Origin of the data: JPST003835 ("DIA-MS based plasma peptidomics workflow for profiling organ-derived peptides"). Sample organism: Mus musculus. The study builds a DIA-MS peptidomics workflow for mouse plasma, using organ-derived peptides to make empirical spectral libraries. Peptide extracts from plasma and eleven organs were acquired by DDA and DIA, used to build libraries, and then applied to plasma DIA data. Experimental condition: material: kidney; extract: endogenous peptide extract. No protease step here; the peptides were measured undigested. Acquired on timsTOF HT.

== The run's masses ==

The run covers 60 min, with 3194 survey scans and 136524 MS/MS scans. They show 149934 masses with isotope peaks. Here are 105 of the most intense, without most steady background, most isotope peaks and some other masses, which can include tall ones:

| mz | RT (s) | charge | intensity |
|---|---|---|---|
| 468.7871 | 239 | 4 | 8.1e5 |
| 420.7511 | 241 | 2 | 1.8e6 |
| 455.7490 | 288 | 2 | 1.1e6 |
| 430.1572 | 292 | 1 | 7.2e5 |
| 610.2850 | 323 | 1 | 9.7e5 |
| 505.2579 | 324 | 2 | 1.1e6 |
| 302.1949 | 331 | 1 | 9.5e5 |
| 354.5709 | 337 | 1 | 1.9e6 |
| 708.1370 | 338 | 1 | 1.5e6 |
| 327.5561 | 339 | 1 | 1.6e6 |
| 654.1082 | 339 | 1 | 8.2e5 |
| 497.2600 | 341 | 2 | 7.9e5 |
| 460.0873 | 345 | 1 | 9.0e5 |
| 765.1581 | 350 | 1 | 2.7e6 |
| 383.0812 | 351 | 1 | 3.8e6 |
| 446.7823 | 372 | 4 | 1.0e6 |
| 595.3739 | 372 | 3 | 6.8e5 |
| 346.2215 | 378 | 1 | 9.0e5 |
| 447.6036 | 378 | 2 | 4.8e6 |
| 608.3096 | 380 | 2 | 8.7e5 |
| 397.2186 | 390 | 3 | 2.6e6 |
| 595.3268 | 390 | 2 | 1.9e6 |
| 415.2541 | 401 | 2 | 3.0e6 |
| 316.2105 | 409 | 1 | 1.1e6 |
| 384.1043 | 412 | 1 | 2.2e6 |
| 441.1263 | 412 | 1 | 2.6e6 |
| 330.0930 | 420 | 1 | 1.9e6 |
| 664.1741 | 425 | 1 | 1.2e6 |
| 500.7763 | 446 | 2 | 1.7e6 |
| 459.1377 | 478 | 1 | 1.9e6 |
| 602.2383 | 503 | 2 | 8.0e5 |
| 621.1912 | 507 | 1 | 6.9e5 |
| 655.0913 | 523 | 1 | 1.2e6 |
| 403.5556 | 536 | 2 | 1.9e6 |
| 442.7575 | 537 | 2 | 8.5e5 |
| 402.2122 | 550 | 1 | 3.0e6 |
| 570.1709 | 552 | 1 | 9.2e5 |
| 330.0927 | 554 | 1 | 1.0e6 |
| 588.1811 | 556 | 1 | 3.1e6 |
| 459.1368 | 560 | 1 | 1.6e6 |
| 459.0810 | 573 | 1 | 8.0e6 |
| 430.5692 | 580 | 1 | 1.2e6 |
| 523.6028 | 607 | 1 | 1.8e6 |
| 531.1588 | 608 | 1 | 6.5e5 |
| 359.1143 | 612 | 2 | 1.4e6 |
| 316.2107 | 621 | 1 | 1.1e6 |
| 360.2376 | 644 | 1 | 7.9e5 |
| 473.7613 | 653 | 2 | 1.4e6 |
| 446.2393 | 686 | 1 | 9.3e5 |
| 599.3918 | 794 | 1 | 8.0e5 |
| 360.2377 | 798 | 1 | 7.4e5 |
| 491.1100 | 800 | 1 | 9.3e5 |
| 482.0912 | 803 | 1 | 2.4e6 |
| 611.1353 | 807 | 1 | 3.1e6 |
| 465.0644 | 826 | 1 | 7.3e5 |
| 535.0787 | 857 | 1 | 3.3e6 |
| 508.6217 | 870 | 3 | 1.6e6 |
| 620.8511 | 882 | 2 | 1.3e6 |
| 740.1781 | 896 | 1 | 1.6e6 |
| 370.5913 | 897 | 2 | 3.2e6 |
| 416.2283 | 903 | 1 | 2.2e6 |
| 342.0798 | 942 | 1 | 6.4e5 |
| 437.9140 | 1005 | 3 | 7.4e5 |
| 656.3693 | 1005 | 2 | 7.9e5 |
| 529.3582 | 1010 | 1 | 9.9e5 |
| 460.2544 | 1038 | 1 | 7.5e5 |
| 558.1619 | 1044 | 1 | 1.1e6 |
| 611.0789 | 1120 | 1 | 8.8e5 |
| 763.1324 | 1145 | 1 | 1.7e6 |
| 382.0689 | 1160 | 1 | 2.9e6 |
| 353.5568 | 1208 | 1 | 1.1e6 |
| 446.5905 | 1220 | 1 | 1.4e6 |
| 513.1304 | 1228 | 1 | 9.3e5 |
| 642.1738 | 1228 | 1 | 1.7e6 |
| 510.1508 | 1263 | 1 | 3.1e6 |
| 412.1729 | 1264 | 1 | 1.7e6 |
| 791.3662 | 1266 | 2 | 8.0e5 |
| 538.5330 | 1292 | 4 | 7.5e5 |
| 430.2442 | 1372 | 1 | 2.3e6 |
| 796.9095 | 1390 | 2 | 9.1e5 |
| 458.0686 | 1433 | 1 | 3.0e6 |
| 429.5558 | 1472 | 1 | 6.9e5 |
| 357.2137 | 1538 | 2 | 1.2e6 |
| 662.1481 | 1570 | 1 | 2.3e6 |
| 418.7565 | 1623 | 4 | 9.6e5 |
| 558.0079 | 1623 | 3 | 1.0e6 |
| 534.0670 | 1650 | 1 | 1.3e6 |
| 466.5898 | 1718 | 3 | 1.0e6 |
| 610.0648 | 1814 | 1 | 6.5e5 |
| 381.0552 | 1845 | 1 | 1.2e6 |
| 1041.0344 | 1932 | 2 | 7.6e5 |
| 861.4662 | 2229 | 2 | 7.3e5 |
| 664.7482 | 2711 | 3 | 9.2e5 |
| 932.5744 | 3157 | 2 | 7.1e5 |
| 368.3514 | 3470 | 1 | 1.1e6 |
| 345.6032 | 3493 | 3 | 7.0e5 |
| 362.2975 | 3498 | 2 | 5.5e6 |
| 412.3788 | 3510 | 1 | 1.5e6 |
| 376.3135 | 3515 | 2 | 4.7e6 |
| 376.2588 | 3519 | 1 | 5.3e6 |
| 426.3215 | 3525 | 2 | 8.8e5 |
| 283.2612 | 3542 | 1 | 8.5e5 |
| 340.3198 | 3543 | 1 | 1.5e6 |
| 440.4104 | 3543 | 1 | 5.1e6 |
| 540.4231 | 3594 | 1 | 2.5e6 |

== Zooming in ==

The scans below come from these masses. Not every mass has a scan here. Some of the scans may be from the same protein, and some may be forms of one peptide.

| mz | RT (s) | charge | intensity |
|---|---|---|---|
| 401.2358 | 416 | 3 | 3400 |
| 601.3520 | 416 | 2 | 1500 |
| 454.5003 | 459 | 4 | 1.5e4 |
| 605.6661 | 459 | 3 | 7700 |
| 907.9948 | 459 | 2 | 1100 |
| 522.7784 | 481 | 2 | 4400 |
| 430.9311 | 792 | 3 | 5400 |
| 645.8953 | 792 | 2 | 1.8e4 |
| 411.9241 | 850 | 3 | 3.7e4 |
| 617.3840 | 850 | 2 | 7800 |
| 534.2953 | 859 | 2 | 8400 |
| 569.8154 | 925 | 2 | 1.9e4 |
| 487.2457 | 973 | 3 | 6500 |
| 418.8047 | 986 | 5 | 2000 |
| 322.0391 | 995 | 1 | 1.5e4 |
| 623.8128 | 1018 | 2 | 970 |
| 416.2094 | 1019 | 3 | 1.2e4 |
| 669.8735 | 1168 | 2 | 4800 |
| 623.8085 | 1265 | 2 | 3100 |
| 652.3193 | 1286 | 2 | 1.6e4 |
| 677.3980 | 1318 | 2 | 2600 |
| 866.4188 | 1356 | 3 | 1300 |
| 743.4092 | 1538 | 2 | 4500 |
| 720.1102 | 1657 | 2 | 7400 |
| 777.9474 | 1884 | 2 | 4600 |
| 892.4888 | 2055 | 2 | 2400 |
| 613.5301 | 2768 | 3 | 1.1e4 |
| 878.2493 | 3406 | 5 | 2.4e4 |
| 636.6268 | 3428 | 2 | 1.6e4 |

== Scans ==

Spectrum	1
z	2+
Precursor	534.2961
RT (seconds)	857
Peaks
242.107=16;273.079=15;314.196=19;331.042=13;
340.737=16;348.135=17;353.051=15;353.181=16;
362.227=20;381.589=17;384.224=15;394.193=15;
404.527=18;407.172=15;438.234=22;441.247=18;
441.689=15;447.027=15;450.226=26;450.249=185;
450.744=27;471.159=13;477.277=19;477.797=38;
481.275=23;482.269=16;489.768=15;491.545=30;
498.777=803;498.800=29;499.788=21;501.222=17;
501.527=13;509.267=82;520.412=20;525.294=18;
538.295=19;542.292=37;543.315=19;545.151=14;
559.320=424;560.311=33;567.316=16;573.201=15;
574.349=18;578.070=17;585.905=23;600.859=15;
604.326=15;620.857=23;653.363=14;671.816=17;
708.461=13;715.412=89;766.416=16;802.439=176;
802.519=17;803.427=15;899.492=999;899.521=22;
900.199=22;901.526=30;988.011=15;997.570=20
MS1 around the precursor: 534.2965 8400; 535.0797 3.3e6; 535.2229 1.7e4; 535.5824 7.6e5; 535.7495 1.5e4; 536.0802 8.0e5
Fragment ions: y5 at 559.320, y7 +GV at 715.412, y8 +S at 802.439, y9 +P at 899.492, y9^2+ at 450.249, y10^2+ +P at 498.777, b4 at 353.181, b6 +GV at 509.267, y5-17 at 542.292, y9-18^2+ at 441.247, y10-18^2+ at 489.768, a6 at 481.275, parent-18^2+ at 525.294, internal PPSGV at 438.234
Peptide: APPSGVPSSIR (confident)

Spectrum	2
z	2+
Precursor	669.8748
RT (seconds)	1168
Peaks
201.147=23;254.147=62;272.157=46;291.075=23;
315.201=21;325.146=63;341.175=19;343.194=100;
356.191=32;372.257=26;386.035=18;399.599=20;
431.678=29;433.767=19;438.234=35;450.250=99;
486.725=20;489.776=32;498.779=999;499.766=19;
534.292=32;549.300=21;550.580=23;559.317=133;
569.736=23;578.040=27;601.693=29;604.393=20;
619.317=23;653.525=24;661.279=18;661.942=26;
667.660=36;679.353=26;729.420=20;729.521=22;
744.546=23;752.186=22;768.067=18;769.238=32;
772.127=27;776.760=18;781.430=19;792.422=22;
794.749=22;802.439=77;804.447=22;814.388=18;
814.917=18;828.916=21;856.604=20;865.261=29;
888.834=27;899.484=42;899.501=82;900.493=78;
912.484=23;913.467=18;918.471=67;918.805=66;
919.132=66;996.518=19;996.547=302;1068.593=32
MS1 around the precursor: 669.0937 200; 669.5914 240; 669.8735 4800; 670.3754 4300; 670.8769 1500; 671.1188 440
Compared with scan 1, this peptide measures about 271.16 Da heavier. Recurring here: that scan's y5, y8, y9, y9^2+ and y10^2+.
Fragment ions: y5 at 559.317, y8 +SGV at 802.439, y9 +P at 899.501, y9^2+ at 450.250, y10 +P at 996.547, y10^2+ at 498.779, y11^2+ +A at 534.292, b3 +VTA at 272.157, b4 +A at 343.194, y10-18^2+ at 489.776, b3-18 at 254.147, a4 at 315.201, internal PPSGV at 438.234
Peptide: VTAAPPSGVPSSIR (fairly confident)

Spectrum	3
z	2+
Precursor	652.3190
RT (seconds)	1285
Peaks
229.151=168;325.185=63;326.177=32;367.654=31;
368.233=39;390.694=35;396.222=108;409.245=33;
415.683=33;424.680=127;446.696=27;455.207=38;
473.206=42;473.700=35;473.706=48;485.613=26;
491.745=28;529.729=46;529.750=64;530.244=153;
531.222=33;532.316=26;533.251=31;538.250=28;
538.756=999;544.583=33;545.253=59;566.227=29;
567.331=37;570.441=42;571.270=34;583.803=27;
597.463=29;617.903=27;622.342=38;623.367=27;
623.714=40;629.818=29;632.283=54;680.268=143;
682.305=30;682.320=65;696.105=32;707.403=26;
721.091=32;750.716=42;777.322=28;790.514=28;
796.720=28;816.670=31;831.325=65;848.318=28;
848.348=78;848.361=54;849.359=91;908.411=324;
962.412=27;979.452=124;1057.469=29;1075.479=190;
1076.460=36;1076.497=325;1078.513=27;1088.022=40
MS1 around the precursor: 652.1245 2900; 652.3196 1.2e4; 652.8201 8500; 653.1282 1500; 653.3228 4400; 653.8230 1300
Fragment ions: y2 +PL at 229.151, y5 +SDN at 545.253, y6 +H at 682.320, y8 +PE at 908.411, y9 +A at 979.452, y10 +P at 1076.497, y10^2+ at 538.756, b4 at 325.185, b5 +A at 396.222, b11 at 1075.479, b11^2+ at 538.250, y3-17 at 326.177, y9-17 at 962.412, y10-18^2+ at 529.750, y10-17^2+ at 530.244, b11-18 at 1057.469, b11-17^2+ at 529.729
Peptide: GGLPAPEHSDNPL (confident)

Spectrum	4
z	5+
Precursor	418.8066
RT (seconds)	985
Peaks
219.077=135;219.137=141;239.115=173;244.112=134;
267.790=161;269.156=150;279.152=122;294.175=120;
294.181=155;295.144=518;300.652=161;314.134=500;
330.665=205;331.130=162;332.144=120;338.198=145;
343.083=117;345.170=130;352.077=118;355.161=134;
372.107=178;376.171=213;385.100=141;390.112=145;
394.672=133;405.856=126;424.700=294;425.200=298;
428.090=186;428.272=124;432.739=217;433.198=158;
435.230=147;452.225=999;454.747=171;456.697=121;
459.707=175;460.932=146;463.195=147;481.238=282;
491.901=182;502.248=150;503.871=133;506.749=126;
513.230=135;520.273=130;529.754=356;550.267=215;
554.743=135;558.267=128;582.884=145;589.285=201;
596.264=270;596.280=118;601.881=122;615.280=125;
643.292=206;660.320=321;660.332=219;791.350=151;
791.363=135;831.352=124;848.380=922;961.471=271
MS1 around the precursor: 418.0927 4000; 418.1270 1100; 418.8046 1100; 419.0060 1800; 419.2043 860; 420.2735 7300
Fragment ions: y3 +NYR at 452.225, y4 +H at 589.285, y4^2+ at 295.144, y5 +A at 660.320, y5^2+ at 330.665, y6 +M at 791.363, y7 +G at 848.380, y7^2+ at 424.700, y8 +L at 961.471, y8^2+ at 481.238, y10^2+ +MH at 615.280, y12^3+ +PF at 491.901, y5-17 at 643.292, y7-17 at 831.352, internal GHH at 332.144, internal HHT at 376.171, internal PFMH at 513.230, y7^2+ M+1 at 425.200
Peptide: ALGHHTPFMHLGMAHNYR (fairly confident)

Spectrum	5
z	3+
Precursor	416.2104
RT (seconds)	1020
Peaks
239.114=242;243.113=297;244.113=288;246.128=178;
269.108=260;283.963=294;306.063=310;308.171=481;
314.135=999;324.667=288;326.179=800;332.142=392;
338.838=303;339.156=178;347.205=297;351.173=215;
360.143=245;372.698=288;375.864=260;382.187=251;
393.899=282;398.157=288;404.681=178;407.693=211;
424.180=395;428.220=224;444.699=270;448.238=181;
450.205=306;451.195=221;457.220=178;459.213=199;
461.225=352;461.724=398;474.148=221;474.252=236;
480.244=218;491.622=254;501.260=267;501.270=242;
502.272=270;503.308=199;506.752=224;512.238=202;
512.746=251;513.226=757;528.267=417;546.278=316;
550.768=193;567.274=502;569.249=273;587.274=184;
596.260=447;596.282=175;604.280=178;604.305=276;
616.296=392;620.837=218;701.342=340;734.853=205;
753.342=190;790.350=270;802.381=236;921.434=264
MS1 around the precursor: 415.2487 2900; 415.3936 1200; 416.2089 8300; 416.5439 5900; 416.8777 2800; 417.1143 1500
Fragment ions: y3 +HLG at 326.179, y4 +M at 457.220, y5 +F at 604.280, y6 +P at 701.342, y6^2+ at 351.173, y7 +T at 802.381, y10^2+ +GHH at 567.274, b3 +LGH at 308.171, b5 +HT at 546.278, b8 +PFM at 921.434, b8^2+ at 461.225, b5-18 at 528.267, internal GHH at 332.142, internal MHL at 382.187, internal PFMH at 513.226, b8^2+ M+1 at 461.724
Peptide: LGHHTPFMHLG (confident)

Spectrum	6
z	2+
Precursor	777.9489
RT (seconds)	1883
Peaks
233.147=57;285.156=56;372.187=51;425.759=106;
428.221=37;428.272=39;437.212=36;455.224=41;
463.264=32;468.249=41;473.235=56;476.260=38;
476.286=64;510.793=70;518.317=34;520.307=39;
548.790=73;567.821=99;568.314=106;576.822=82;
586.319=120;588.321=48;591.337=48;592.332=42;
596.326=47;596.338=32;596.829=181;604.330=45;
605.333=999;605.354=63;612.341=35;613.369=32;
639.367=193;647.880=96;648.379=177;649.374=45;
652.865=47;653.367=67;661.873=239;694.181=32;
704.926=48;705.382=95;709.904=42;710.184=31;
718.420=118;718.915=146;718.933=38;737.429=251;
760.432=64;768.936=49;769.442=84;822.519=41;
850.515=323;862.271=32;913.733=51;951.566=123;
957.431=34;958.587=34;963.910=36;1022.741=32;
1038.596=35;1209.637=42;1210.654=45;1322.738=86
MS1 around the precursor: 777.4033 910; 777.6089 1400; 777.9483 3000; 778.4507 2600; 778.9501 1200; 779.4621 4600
Fragment ions: y2 +LT at 233.147, y6 at 604.330, y7 +T at 705.382, b7 at 737.429, b8 +I at 850.515, b8^2+ at 425.759, b9 +T at 951.566, b9^2+ at 476.286, b10 +S at 1038.596, b11^2+ +N at 576.822, b12 +G at 1209.637, b12^2+ at 605.333, b13 +L at 1322.738, b13^2+ at 661.873, b14^2+ +L at 718.420, y6-18 at 586.319, b10-18^2+ at 510.793, b11-18^2+ at 567.821, b11-17^2+ at 568.314, b12-18^2+ at 596.326, b12-17^2+ at 596.829, b13-18^2+ at 652.865, b13-17^2+ at 653.367, b14-17^2+ at 709.904, a8 at 822.519, parent-18^2+ at 768.936, parent-17^2+ at 769.442, internal NGL at 285.156, internal SNGL at 372.187
Peptide: PVVRDAVITSNGLLT (confident)

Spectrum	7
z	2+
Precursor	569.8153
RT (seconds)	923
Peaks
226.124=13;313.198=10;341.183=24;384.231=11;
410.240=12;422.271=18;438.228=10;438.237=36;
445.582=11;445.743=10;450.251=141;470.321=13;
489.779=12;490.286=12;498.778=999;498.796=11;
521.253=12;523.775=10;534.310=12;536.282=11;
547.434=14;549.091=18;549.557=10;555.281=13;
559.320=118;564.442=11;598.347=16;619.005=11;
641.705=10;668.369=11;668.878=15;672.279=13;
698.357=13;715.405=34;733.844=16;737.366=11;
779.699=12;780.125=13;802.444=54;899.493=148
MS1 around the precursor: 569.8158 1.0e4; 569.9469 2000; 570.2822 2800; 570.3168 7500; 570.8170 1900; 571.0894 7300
Relative to scan 1, this peptide measures about 71.04 Da heavier. Recurring here: scan 1's y5, y7, y8, y9, y9^2+ and y10^2+.
Fragment ions: y5 at 559.320, y7 +GV at 715.405, y8 +S at 802.444, y9 +P at 899.493, y9^2+ at 450.251, y10^2+ +P at 498.778, internal PSGV at 341.183, internal PPSGV at 438.237
Peptide: AAPPSGVPSSIR (fairly confident)

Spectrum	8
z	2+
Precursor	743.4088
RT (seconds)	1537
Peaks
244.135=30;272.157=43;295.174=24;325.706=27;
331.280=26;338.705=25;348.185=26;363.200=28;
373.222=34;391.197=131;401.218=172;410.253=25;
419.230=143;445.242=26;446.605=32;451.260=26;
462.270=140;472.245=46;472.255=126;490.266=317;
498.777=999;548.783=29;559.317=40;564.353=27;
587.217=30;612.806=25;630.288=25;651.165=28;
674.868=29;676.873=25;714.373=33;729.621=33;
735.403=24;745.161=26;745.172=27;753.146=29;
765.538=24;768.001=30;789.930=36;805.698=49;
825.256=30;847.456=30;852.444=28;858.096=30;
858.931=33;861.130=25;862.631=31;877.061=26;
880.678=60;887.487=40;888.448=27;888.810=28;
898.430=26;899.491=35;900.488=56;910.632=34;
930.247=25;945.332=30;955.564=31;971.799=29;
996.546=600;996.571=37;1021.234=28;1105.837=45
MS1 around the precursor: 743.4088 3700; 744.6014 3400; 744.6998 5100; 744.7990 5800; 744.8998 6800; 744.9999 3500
Against scan 2, this peptide measures about 147.07 Da heavier. The peaks in common include that scan's y5, y9, y10 and y10^2+. Moved by the same mass: that scan's b3 to 419.230 (b4 here), b4 to 490.266 (b5 here).
Fragment ions: y4 at 462.270, y5 +P at 559.317, y9 at 899.491, y10 +P at 996.546, y10^2+ at 498.777, b3 +FVT at 348.185, b4 +A at 419.230, b5 +A at 490.266, y4-17 at 445.242, b4-18 at 401.218, b5-18 at 472.255
Peptide: FVTAAPPSGVPSSIR (fairly confident)

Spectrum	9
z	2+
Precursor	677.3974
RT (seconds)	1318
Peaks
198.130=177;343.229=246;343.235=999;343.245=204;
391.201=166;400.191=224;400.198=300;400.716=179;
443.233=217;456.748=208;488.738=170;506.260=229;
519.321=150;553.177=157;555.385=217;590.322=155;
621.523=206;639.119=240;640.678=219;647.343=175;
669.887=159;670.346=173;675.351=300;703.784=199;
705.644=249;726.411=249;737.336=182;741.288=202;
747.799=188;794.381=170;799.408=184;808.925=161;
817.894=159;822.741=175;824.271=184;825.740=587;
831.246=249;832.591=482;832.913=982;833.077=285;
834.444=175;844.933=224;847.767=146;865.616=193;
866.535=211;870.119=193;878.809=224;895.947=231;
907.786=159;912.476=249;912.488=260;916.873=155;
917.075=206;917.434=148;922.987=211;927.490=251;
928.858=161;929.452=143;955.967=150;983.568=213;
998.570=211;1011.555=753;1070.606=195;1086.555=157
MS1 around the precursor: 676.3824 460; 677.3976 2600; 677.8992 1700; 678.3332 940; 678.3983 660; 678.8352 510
Fragment ions: y3 +PVK at 343.235, y5 +LV at 555.385, b3 +RQD at 400.191, b7 at 799.408, b8 +L at 912.488, b8^2+ at 456.748, b9 +V at 1011.555, y8-17 at 866.535, b7-18^2+ at 391.201, a9 at 983.568
Peptide: RQDAQSLLVPVK (fairly confident)

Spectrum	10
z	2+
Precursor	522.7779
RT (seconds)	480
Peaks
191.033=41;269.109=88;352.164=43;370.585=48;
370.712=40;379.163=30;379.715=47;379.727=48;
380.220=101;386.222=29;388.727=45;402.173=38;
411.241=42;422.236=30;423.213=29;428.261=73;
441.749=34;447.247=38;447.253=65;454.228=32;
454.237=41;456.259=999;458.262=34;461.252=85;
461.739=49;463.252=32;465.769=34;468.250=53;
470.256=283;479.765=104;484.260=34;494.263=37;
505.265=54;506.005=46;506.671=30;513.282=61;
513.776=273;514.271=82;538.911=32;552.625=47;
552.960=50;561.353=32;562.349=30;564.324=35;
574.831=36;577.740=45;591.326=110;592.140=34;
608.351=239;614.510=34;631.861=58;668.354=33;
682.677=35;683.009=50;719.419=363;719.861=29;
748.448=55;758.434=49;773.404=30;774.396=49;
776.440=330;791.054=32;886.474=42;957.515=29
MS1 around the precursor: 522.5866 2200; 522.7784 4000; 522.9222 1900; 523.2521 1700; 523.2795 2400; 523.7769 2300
Fragment ions: y2 +YS at 269.109, y4 +KG at 454.228, y6 +RY at 773.404, y7 +L at 886.474, y8^2+ +T at 494.263, b4 at 428.261, b5 +Y at 591.326, b6 +K at 719.419, b7 +G at 776.440, b7^2+ at 388.727, b8^2+ +Y at 470.256, b4-17 at 411.241, b7-18 at 758.434, b7-18^2+ at 379.715, b8-18^2+ at 461.252, b8-17^2+ at 461.739, a7 at 748.448, parent-18^2+ at 513.776, parent-17^2+ at 514.271, internal LRYK at 561.353
Peptide: GTLRYKGYS (confident)

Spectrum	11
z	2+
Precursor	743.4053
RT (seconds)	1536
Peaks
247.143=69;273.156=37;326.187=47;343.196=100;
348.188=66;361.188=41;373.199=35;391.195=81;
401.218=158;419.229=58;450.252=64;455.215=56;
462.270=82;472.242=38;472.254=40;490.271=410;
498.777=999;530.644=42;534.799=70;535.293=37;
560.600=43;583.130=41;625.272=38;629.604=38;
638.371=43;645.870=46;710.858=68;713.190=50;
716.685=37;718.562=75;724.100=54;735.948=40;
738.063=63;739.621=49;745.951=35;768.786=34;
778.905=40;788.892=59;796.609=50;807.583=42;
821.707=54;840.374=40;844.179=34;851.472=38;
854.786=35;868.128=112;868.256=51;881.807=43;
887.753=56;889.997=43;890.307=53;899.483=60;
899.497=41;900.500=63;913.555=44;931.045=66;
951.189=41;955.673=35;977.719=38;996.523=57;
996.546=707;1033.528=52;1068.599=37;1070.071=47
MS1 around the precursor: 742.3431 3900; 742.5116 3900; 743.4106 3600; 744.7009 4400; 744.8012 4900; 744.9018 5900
The same precursor as scan 8 and at about the same time. Shared peaks include scan 8's b3, b4, b5, y4, y9, y10 and y10^2+.
Fragment ions: y4 at 462.270, y9 at 899.497, y9^2+ at 450.252, y10 +P at 996.546, y10^2+ at 498.777, b2 +FV at 247.143, b3 +T at 348.188, b4 +A at 419.229, b5 +A at 490.271, b4-18 at 401.218, b5-18 at 472.254, internal VTAA at 343.196
Peptide: FVTAAPPSGVPSSIR (fairly confident)

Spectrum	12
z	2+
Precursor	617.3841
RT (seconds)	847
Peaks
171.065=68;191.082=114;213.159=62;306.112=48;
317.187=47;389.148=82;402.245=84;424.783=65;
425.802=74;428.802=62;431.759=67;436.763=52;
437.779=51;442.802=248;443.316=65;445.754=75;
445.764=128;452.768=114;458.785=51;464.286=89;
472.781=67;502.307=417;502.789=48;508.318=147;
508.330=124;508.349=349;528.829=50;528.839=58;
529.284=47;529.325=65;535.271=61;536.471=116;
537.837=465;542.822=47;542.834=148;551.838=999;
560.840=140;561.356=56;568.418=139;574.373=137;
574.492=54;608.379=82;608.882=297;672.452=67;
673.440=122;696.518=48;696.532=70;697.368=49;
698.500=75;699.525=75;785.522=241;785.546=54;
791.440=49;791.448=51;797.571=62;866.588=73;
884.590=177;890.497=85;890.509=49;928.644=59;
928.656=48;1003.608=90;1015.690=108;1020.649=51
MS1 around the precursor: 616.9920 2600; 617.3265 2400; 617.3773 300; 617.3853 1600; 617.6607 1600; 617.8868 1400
Fragment ions: y4 at 443.316, y6 +KK at 699.525, y8 +TK at 928.656, y9 +S at 1015.690, y9^2+ at 508.349, b3 +SMS at 306.112, b7 at 791.448, b8 +V at 890.509, b8^2+ at 445.764, b9 +L at 1003.608, b9^2+ at 502.307, b10^2+ +V at 551.838, y2-18 at 213.159, b4-18 at 389.148, b8-18^2+ at 436.763, b10-18^2+ at 542.834, a2 at 191.082, parent-18^2+ at 608.379, parent-17^2+ at 608.882
Peptide: SMSTKKKVLVL (confident)

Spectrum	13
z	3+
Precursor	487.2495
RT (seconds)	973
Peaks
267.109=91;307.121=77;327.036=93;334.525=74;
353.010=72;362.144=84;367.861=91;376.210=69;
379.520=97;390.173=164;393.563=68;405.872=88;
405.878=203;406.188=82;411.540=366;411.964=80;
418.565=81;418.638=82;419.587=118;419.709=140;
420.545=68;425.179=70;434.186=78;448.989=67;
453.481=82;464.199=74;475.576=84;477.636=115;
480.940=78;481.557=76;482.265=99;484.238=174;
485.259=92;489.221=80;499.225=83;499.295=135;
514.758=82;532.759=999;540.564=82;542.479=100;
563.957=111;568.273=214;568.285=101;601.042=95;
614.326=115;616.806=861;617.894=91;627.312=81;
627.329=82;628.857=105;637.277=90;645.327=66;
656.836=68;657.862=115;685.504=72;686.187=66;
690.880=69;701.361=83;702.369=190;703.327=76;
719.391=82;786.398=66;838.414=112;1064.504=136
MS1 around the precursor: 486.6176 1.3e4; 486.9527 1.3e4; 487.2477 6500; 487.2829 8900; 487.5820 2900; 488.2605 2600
Compared with scan 3, the neutral mass is about 156.10 Da heavier. Shifted by that mass, divided by the ion's charge: scan 3's y5 to 701.361 (y6 here), y6 to 838.414 (y7 here), y8 to 1064.504 (y9 here), y10^2+ to 616.806 (y11^2+ here).
Fragment ions: y4 at 499.295, y5 +D at 614.326, y6 +S at 701.361, y7 +H at 838.414, y7^2+ at 419.709, y8^2+ +E at 484.238, y9 +P at 1064.504, y9^2+ at 532.759, y10^2+ +A at 568.273, y11^2+ +P at 616.806, y11^3+ at 411.540, y4-17 at 482.265
Peptide: GGLPAPEHSDNPLR (confident)

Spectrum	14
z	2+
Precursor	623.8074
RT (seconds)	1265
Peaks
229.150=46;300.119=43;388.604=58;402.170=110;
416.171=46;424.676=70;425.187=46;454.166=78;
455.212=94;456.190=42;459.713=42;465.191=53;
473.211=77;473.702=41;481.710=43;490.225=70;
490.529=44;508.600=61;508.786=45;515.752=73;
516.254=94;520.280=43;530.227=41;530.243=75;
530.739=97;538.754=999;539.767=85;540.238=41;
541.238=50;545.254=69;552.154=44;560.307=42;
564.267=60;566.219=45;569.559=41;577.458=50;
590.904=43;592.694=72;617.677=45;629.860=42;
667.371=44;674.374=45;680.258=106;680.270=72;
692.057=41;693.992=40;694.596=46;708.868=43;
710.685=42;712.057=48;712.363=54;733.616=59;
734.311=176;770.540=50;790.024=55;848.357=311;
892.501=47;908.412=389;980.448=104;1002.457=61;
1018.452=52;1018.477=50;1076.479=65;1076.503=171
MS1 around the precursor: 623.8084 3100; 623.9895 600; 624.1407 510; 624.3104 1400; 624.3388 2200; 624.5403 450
Against scan 3, the neutral mass is about 57.02 Da lighter. Recurring here: that scan's y2, y5, y8, y10 and y10^2+. Moved by the same mass: that scan's b11 to 1018.452 (b10 here).
Fragment ions: y2 +PL at 229.150, y5 +SDN at 545.254, y8 +PEH at 908.412, y9^2+ +A at 490.225, y10 +P at 1076.503, y10^2+ at 538.754, b10 at 1018.452, y9-17^2+ at 481.710, y10-17^2+ at 530.243, internal HSDN at 454.166, internal PEHSD at 566.219, internal PEHSDN at 680.258
Peptide: GLPAPEHSDNPL (fairly confident)

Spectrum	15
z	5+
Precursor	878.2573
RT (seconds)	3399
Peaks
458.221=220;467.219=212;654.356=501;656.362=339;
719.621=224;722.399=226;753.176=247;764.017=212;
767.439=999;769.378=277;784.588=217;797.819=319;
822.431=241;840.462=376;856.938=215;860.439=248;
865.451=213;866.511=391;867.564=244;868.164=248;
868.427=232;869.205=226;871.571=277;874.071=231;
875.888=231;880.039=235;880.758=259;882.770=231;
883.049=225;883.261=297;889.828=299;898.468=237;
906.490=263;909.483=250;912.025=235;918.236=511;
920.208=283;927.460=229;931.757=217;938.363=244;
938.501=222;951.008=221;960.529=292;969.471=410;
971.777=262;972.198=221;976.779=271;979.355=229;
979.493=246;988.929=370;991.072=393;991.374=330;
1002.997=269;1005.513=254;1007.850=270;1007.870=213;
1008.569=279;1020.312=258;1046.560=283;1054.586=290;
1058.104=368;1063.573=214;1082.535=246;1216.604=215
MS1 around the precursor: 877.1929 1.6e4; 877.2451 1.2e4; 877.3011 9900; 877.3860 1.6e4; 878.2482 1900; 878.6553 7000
Fragment ions: -
Peptide: unidentified

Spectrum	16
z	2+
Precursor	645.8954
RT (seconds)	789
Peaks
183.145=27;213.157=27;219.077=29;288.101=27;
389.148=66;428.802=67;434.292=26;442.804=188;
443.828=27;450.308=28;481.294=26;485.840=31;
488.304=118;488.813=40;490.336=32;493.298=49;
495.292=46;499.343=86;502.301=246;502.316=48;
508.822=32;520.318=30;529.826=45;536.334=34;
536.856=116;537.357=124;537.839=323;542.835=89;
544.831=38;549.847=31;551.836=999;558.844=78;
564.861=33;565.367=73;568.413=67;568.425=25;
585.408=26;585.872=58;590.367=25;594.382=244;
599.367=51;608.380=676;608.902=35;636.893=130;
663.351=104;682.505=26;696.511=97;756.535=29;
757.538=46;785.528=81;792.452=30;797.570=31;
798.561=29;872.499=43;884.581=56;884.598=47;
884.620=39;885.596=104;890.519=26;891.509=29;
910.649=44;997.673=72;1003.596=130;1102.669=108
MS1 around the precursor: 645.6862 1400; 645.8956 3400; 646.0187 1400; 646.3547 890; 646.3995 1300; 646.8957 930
Against scan 12, this peptide measures about 57.02 Da heavier. Shared peaks include that scan's b8, b9, b9^2+ and b10^2+. Shifted by that mass, divided by the ion's charge: scan 12's y6 to 756.535 (y7 here), y9^2+ to 536.856 (y10^2+ here).
Fragment ions: y7 at 756.535, y8 +K at 884.620, y10^2+ +ST at 536.856, b2 +SM at 219.077, b6 at 663.351, b8 +KV at 890.519, b9 +L at 1003.596, b9^2+ at 502.301, b10 +V at 1102.669, b10^2+ at 551.836, b11^2+ +L at 608.380, b3-18 at 288.101, b4-18 at 389.148, b8-18 at 872.499, b9-18^2+ at 493.298, b10-18^2+ at 542.835, b11-18^2+ at 599.367, parent-18^2+ at 636.893, internal VL at 213.157, y10^2+ M+1 at 537.357
Peptide: SMSTKKKVLVLG (confident)

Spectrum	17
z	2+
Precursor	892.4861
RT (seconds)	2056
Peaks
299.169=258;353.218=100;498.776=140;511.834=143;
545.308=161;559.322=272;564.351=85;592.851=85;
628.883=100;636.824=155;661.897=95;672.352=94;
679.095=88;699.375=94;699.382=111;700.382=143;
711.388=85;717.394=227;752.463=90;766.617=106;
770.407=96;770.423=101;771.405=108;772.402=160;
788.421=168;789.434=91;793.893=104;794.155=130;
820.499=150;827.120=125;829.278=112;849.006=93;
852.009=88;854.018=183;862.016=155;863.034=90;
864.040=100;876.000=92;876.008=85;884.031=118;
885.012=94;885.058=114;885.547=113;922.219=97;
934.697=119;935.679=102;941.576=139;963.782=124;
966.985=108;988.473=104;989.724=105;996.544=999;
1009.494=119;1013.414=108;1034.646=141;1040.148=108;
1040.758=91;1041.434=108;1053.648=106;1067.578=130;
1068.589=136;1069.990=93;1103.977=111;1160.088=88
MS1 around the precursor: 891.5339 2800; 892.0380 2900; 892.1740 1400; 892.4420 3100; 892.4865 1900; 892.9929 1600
Relative to scan 8, the neutral mass is about 298.15 Da heavier. The peaks in common include that scan's y5, y10 and y10^2+. Moved by the same mass: scan 8's b4 to 717.394 (b7 here), b5 to 788.421 (b8 here).
Fragment ions: y5 at 559.322, y10 at 996.544, y10^2+ at 498.776, y11 +A at 1067.578, b3 +NAL at 299.169, b5 +FV at 545.308, b7 +TA at 717.394, b8 +A at 788.421, b7-18 at 699.382, b8-18 at 770.423, b8-17 at 771.405, y11 M+1 at 1068.589
Peptide: NALFVTAAPPSGVPSSIR (fairly confident)

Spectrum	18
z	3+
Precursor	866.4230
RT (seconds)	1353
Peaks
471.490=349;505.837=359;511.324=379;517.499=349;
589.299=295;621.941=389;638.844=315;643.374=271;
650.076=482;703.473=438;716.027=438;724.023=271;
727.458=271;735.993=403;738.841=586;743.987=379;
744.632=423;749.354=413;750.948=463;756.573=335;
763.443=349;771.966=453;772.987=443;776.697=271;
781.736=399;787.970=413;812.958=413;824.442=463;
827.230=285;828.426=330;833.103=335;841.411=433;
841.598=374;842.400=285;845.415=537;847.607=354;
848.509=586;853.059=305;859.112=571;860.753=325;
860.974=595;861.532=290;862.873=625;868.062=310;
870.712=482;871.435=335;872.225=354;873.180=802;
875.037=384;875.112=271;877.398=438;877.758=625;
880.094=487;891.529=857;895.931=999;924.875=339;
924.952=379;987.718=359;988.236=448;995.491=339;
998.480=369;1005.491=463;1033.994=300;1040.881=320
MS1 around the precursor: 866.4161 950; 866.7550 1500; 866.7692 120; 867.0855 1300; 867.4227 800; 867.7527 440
Fragment ions: -
Peptide: unidentified

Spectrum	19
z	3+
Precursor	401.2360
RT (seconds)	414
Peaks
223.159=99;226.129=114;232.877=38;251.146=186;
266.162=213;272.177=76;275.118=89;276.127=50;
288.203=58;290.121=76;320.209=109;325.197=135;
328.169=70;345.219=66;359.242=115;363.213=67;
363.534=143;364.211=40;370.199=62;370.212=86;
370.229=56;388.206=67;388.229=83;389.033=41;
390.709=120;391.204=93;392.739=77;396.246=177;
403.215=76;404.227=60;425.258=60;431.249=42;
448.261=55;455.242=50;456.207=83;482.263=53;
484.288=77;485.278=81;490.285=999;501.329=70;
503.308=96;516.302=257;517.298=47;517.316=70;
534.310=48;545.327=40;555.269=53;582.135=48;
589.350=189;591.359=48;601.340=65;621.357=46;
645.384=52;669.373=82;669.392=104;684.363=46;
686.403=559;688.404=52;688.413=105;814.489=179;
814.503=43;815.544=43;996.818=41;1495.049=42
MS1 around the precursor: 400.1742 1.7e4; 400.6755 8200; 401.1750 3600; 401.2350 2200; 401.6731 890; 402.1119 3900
Fragment ions: y2 +LR at 288.203, y3 +A at 359.242, y4 +M at 490.285, y5 +V at 589.350, y6 +P at 686.403, y7 +K at 814.503, b2 +LH at 251.146, b3 +H at 388.206, b4 +K at 516.302, y6-17 at 669.373, b3-18 at 370.199, a2 at 223.159, internal HK at 266.162, internal PVM at 328.169, internal HKP at 363.213
Peptide: LHHKPVMALR (confident)

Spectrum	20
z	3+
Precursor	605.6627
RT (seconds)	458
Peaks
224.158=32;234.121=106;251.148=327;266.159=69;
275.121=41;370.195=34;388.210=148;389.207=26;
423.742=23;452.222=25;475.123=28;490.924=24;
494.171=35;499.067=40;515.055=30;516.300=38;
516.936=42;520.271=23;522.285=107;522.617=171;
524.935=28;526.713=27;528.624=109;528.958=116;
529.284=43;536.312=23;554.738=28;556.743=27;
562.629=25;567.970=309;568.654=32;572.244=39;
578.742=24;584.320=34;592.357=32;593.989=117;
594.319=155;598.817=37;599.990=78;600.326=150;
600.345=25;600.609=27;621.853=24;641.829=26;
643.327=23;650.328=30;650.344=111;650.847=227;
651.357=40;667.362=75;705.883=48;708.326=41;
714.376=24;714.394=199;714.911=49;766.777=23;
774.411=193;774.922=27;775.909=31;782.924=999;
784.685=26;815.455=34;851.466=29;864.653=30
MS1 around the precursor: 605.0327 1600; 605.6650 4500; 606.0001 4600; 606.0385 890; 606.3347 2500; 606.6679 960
Compared with scan 19, the neutral mass is about 613.28 Da heavier. Shared peaks include that scan's b2, b3 and b4.
Fragment ions: y11^2+ at 650.344, y12^2+ +K at 714.394, y13^2+ +H at 782.924, y13^3+ at 522.285, y14^2+ +H at 851.466, y14^3+ at 567.970, b2 +LH at 251.148, b3 +H at 388.210, b4 +K at 516.300, b10^2+ at 592.357, y11-17^2+ at 641.829, y12-17^2+ at 705.883, y13-17^2+ at 774.411, b3-18 at 370.195, parent-17^3+ at 599.990, internal HK at 266.159, y13^3+ M+1 at 522.617, parent-17^3+ M+1 at 600.326
Peptide: LHHKPVMALRREDVN (fairly confident)

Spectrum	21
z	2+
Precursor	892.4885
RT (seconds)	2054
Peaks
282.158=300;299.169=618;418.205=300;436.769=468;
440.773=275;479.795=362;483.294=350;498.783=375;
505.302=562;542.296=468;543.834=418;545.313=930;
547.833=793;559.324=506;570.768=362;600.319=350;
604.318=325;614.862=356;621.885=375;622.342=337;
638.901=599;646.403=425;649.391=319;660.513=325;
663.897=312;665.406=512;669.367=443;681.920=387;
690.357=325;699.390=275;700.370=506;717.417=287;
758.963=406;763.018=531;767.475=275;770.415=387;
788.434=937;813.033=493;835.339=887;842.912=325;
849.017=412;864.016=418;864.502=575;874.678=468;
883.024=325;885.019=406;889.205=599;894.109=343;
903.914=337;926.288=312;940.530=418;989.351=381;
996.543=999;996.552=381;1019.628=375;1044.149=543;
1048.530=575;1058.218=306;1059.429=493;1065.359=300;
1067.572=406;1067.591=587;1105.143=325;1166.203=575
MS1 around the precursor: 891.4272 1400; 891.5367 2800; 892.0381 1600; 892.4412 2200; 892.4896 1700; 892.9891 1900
Same precursor as scan 17 and at about the same time. Shared peaks include that scan's b3, b5, b8, y5, y10, y10^2+ and y11.
Fragment ions: y5 at 559.324, y10 at 996.543, y10^2+ at 498.783, y11 +A at 1067.591, b3 +NAL at 299.169, b5 +FV at 545.313, b8 +TAA at 788.434, y5-17 at 542.296, b7-18 at 699.390, b7-17 at 700.370, b8-18 at 770.415
Peptide: NALFVTAAPPSGVPSSIR (fairly confident)

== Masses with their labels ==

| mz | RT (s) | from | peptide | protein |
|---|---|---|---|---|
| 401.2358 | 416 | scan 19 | LHHKPVMALR | Aass |
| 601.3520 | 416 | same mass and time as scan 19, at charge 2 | LHHKPVMALR | Aass |
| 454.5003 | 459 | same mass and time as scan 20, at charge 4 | LHHKPVMALRREDVN | Aass |
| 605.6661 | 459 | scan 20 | LHHKPVMALRREDVN | Aass |
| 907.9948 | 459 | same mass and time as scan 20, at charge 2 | LHHKPVMALRREDVN | Aass |
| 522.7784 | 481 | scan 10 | GTLRYKGYS | Aass |
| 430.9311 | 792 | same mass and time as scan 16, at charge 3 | SMSTKKKVLVLG | Aass |
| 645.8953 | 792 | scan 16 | SMSTKKKVLVLG | Aass |
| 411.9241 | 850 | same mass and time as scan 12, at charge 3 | SMSTKKKVLVL | Aass |
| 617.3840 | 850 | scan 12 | SMSTKKKVLVL | Aass |
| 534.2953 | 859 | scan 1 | APPSGVPSSIR | Nudt4 |
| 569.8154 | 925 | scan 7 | AAPPSGVPSSIR | Nudt4 |
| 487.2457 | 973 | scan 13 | GGLPAPEHSDNPLR | Aass |
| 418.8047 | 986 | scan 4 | ALGHHTPFMHLGMAHNYR | Aass |
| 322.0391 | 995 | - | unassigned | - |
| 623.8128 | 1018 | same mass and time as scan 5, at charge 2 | LGHHTPFMHLG | Aass |
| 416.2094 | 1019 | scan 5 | LGHHTPFMHLG | Aass |
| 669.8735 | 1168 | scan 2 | VTAAPPSGVPSSIR | Nudt4 |
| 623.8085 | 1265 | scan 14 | GLPAPEHSDNPL | Aass |
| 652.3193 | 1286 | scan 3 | GGLPAPEHSDNPL | Aass |
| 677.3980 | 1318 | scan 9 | RQDAQSLLVPVK | Aass |
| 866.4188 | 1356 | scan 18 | unassigned | - |
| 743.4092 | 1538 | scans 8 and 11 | FVTAAPPSGVPSSIR | Nudt4 |
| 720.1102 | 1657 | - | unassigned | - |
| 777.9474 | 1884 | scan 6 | PVVRDAVITSNGLLT | Aass |
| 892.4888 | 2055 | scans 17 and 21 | NALFVTAAPPSGVPSSIR | Nudt4 |
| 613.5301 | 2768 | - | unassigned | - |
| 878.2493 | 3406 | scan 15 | unassigned | - |
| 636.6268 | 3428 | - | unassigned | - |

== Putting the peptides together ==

- Scans 1, 2, 7, 8, 11, 17 and 21: 5 peptides of Diphosphoinositol polyphosphate phosphohydrolase 2 (Nudt4, Q8R2U6). These scans cover residues 162-179 of its 179 residues.
- Scans 3, 4, 5, 6, 9, 10, 12, 13, 14, 16, 19 and 20: 12 peptides of Alpha-aminoadipic semialdehyde synthase, mitochondrial (Aass, Q99K67). These scans cover residues 20-34, 172-189, 322-333, 442-456, 476-487, 634-647 and 723-731 of its 926 residues.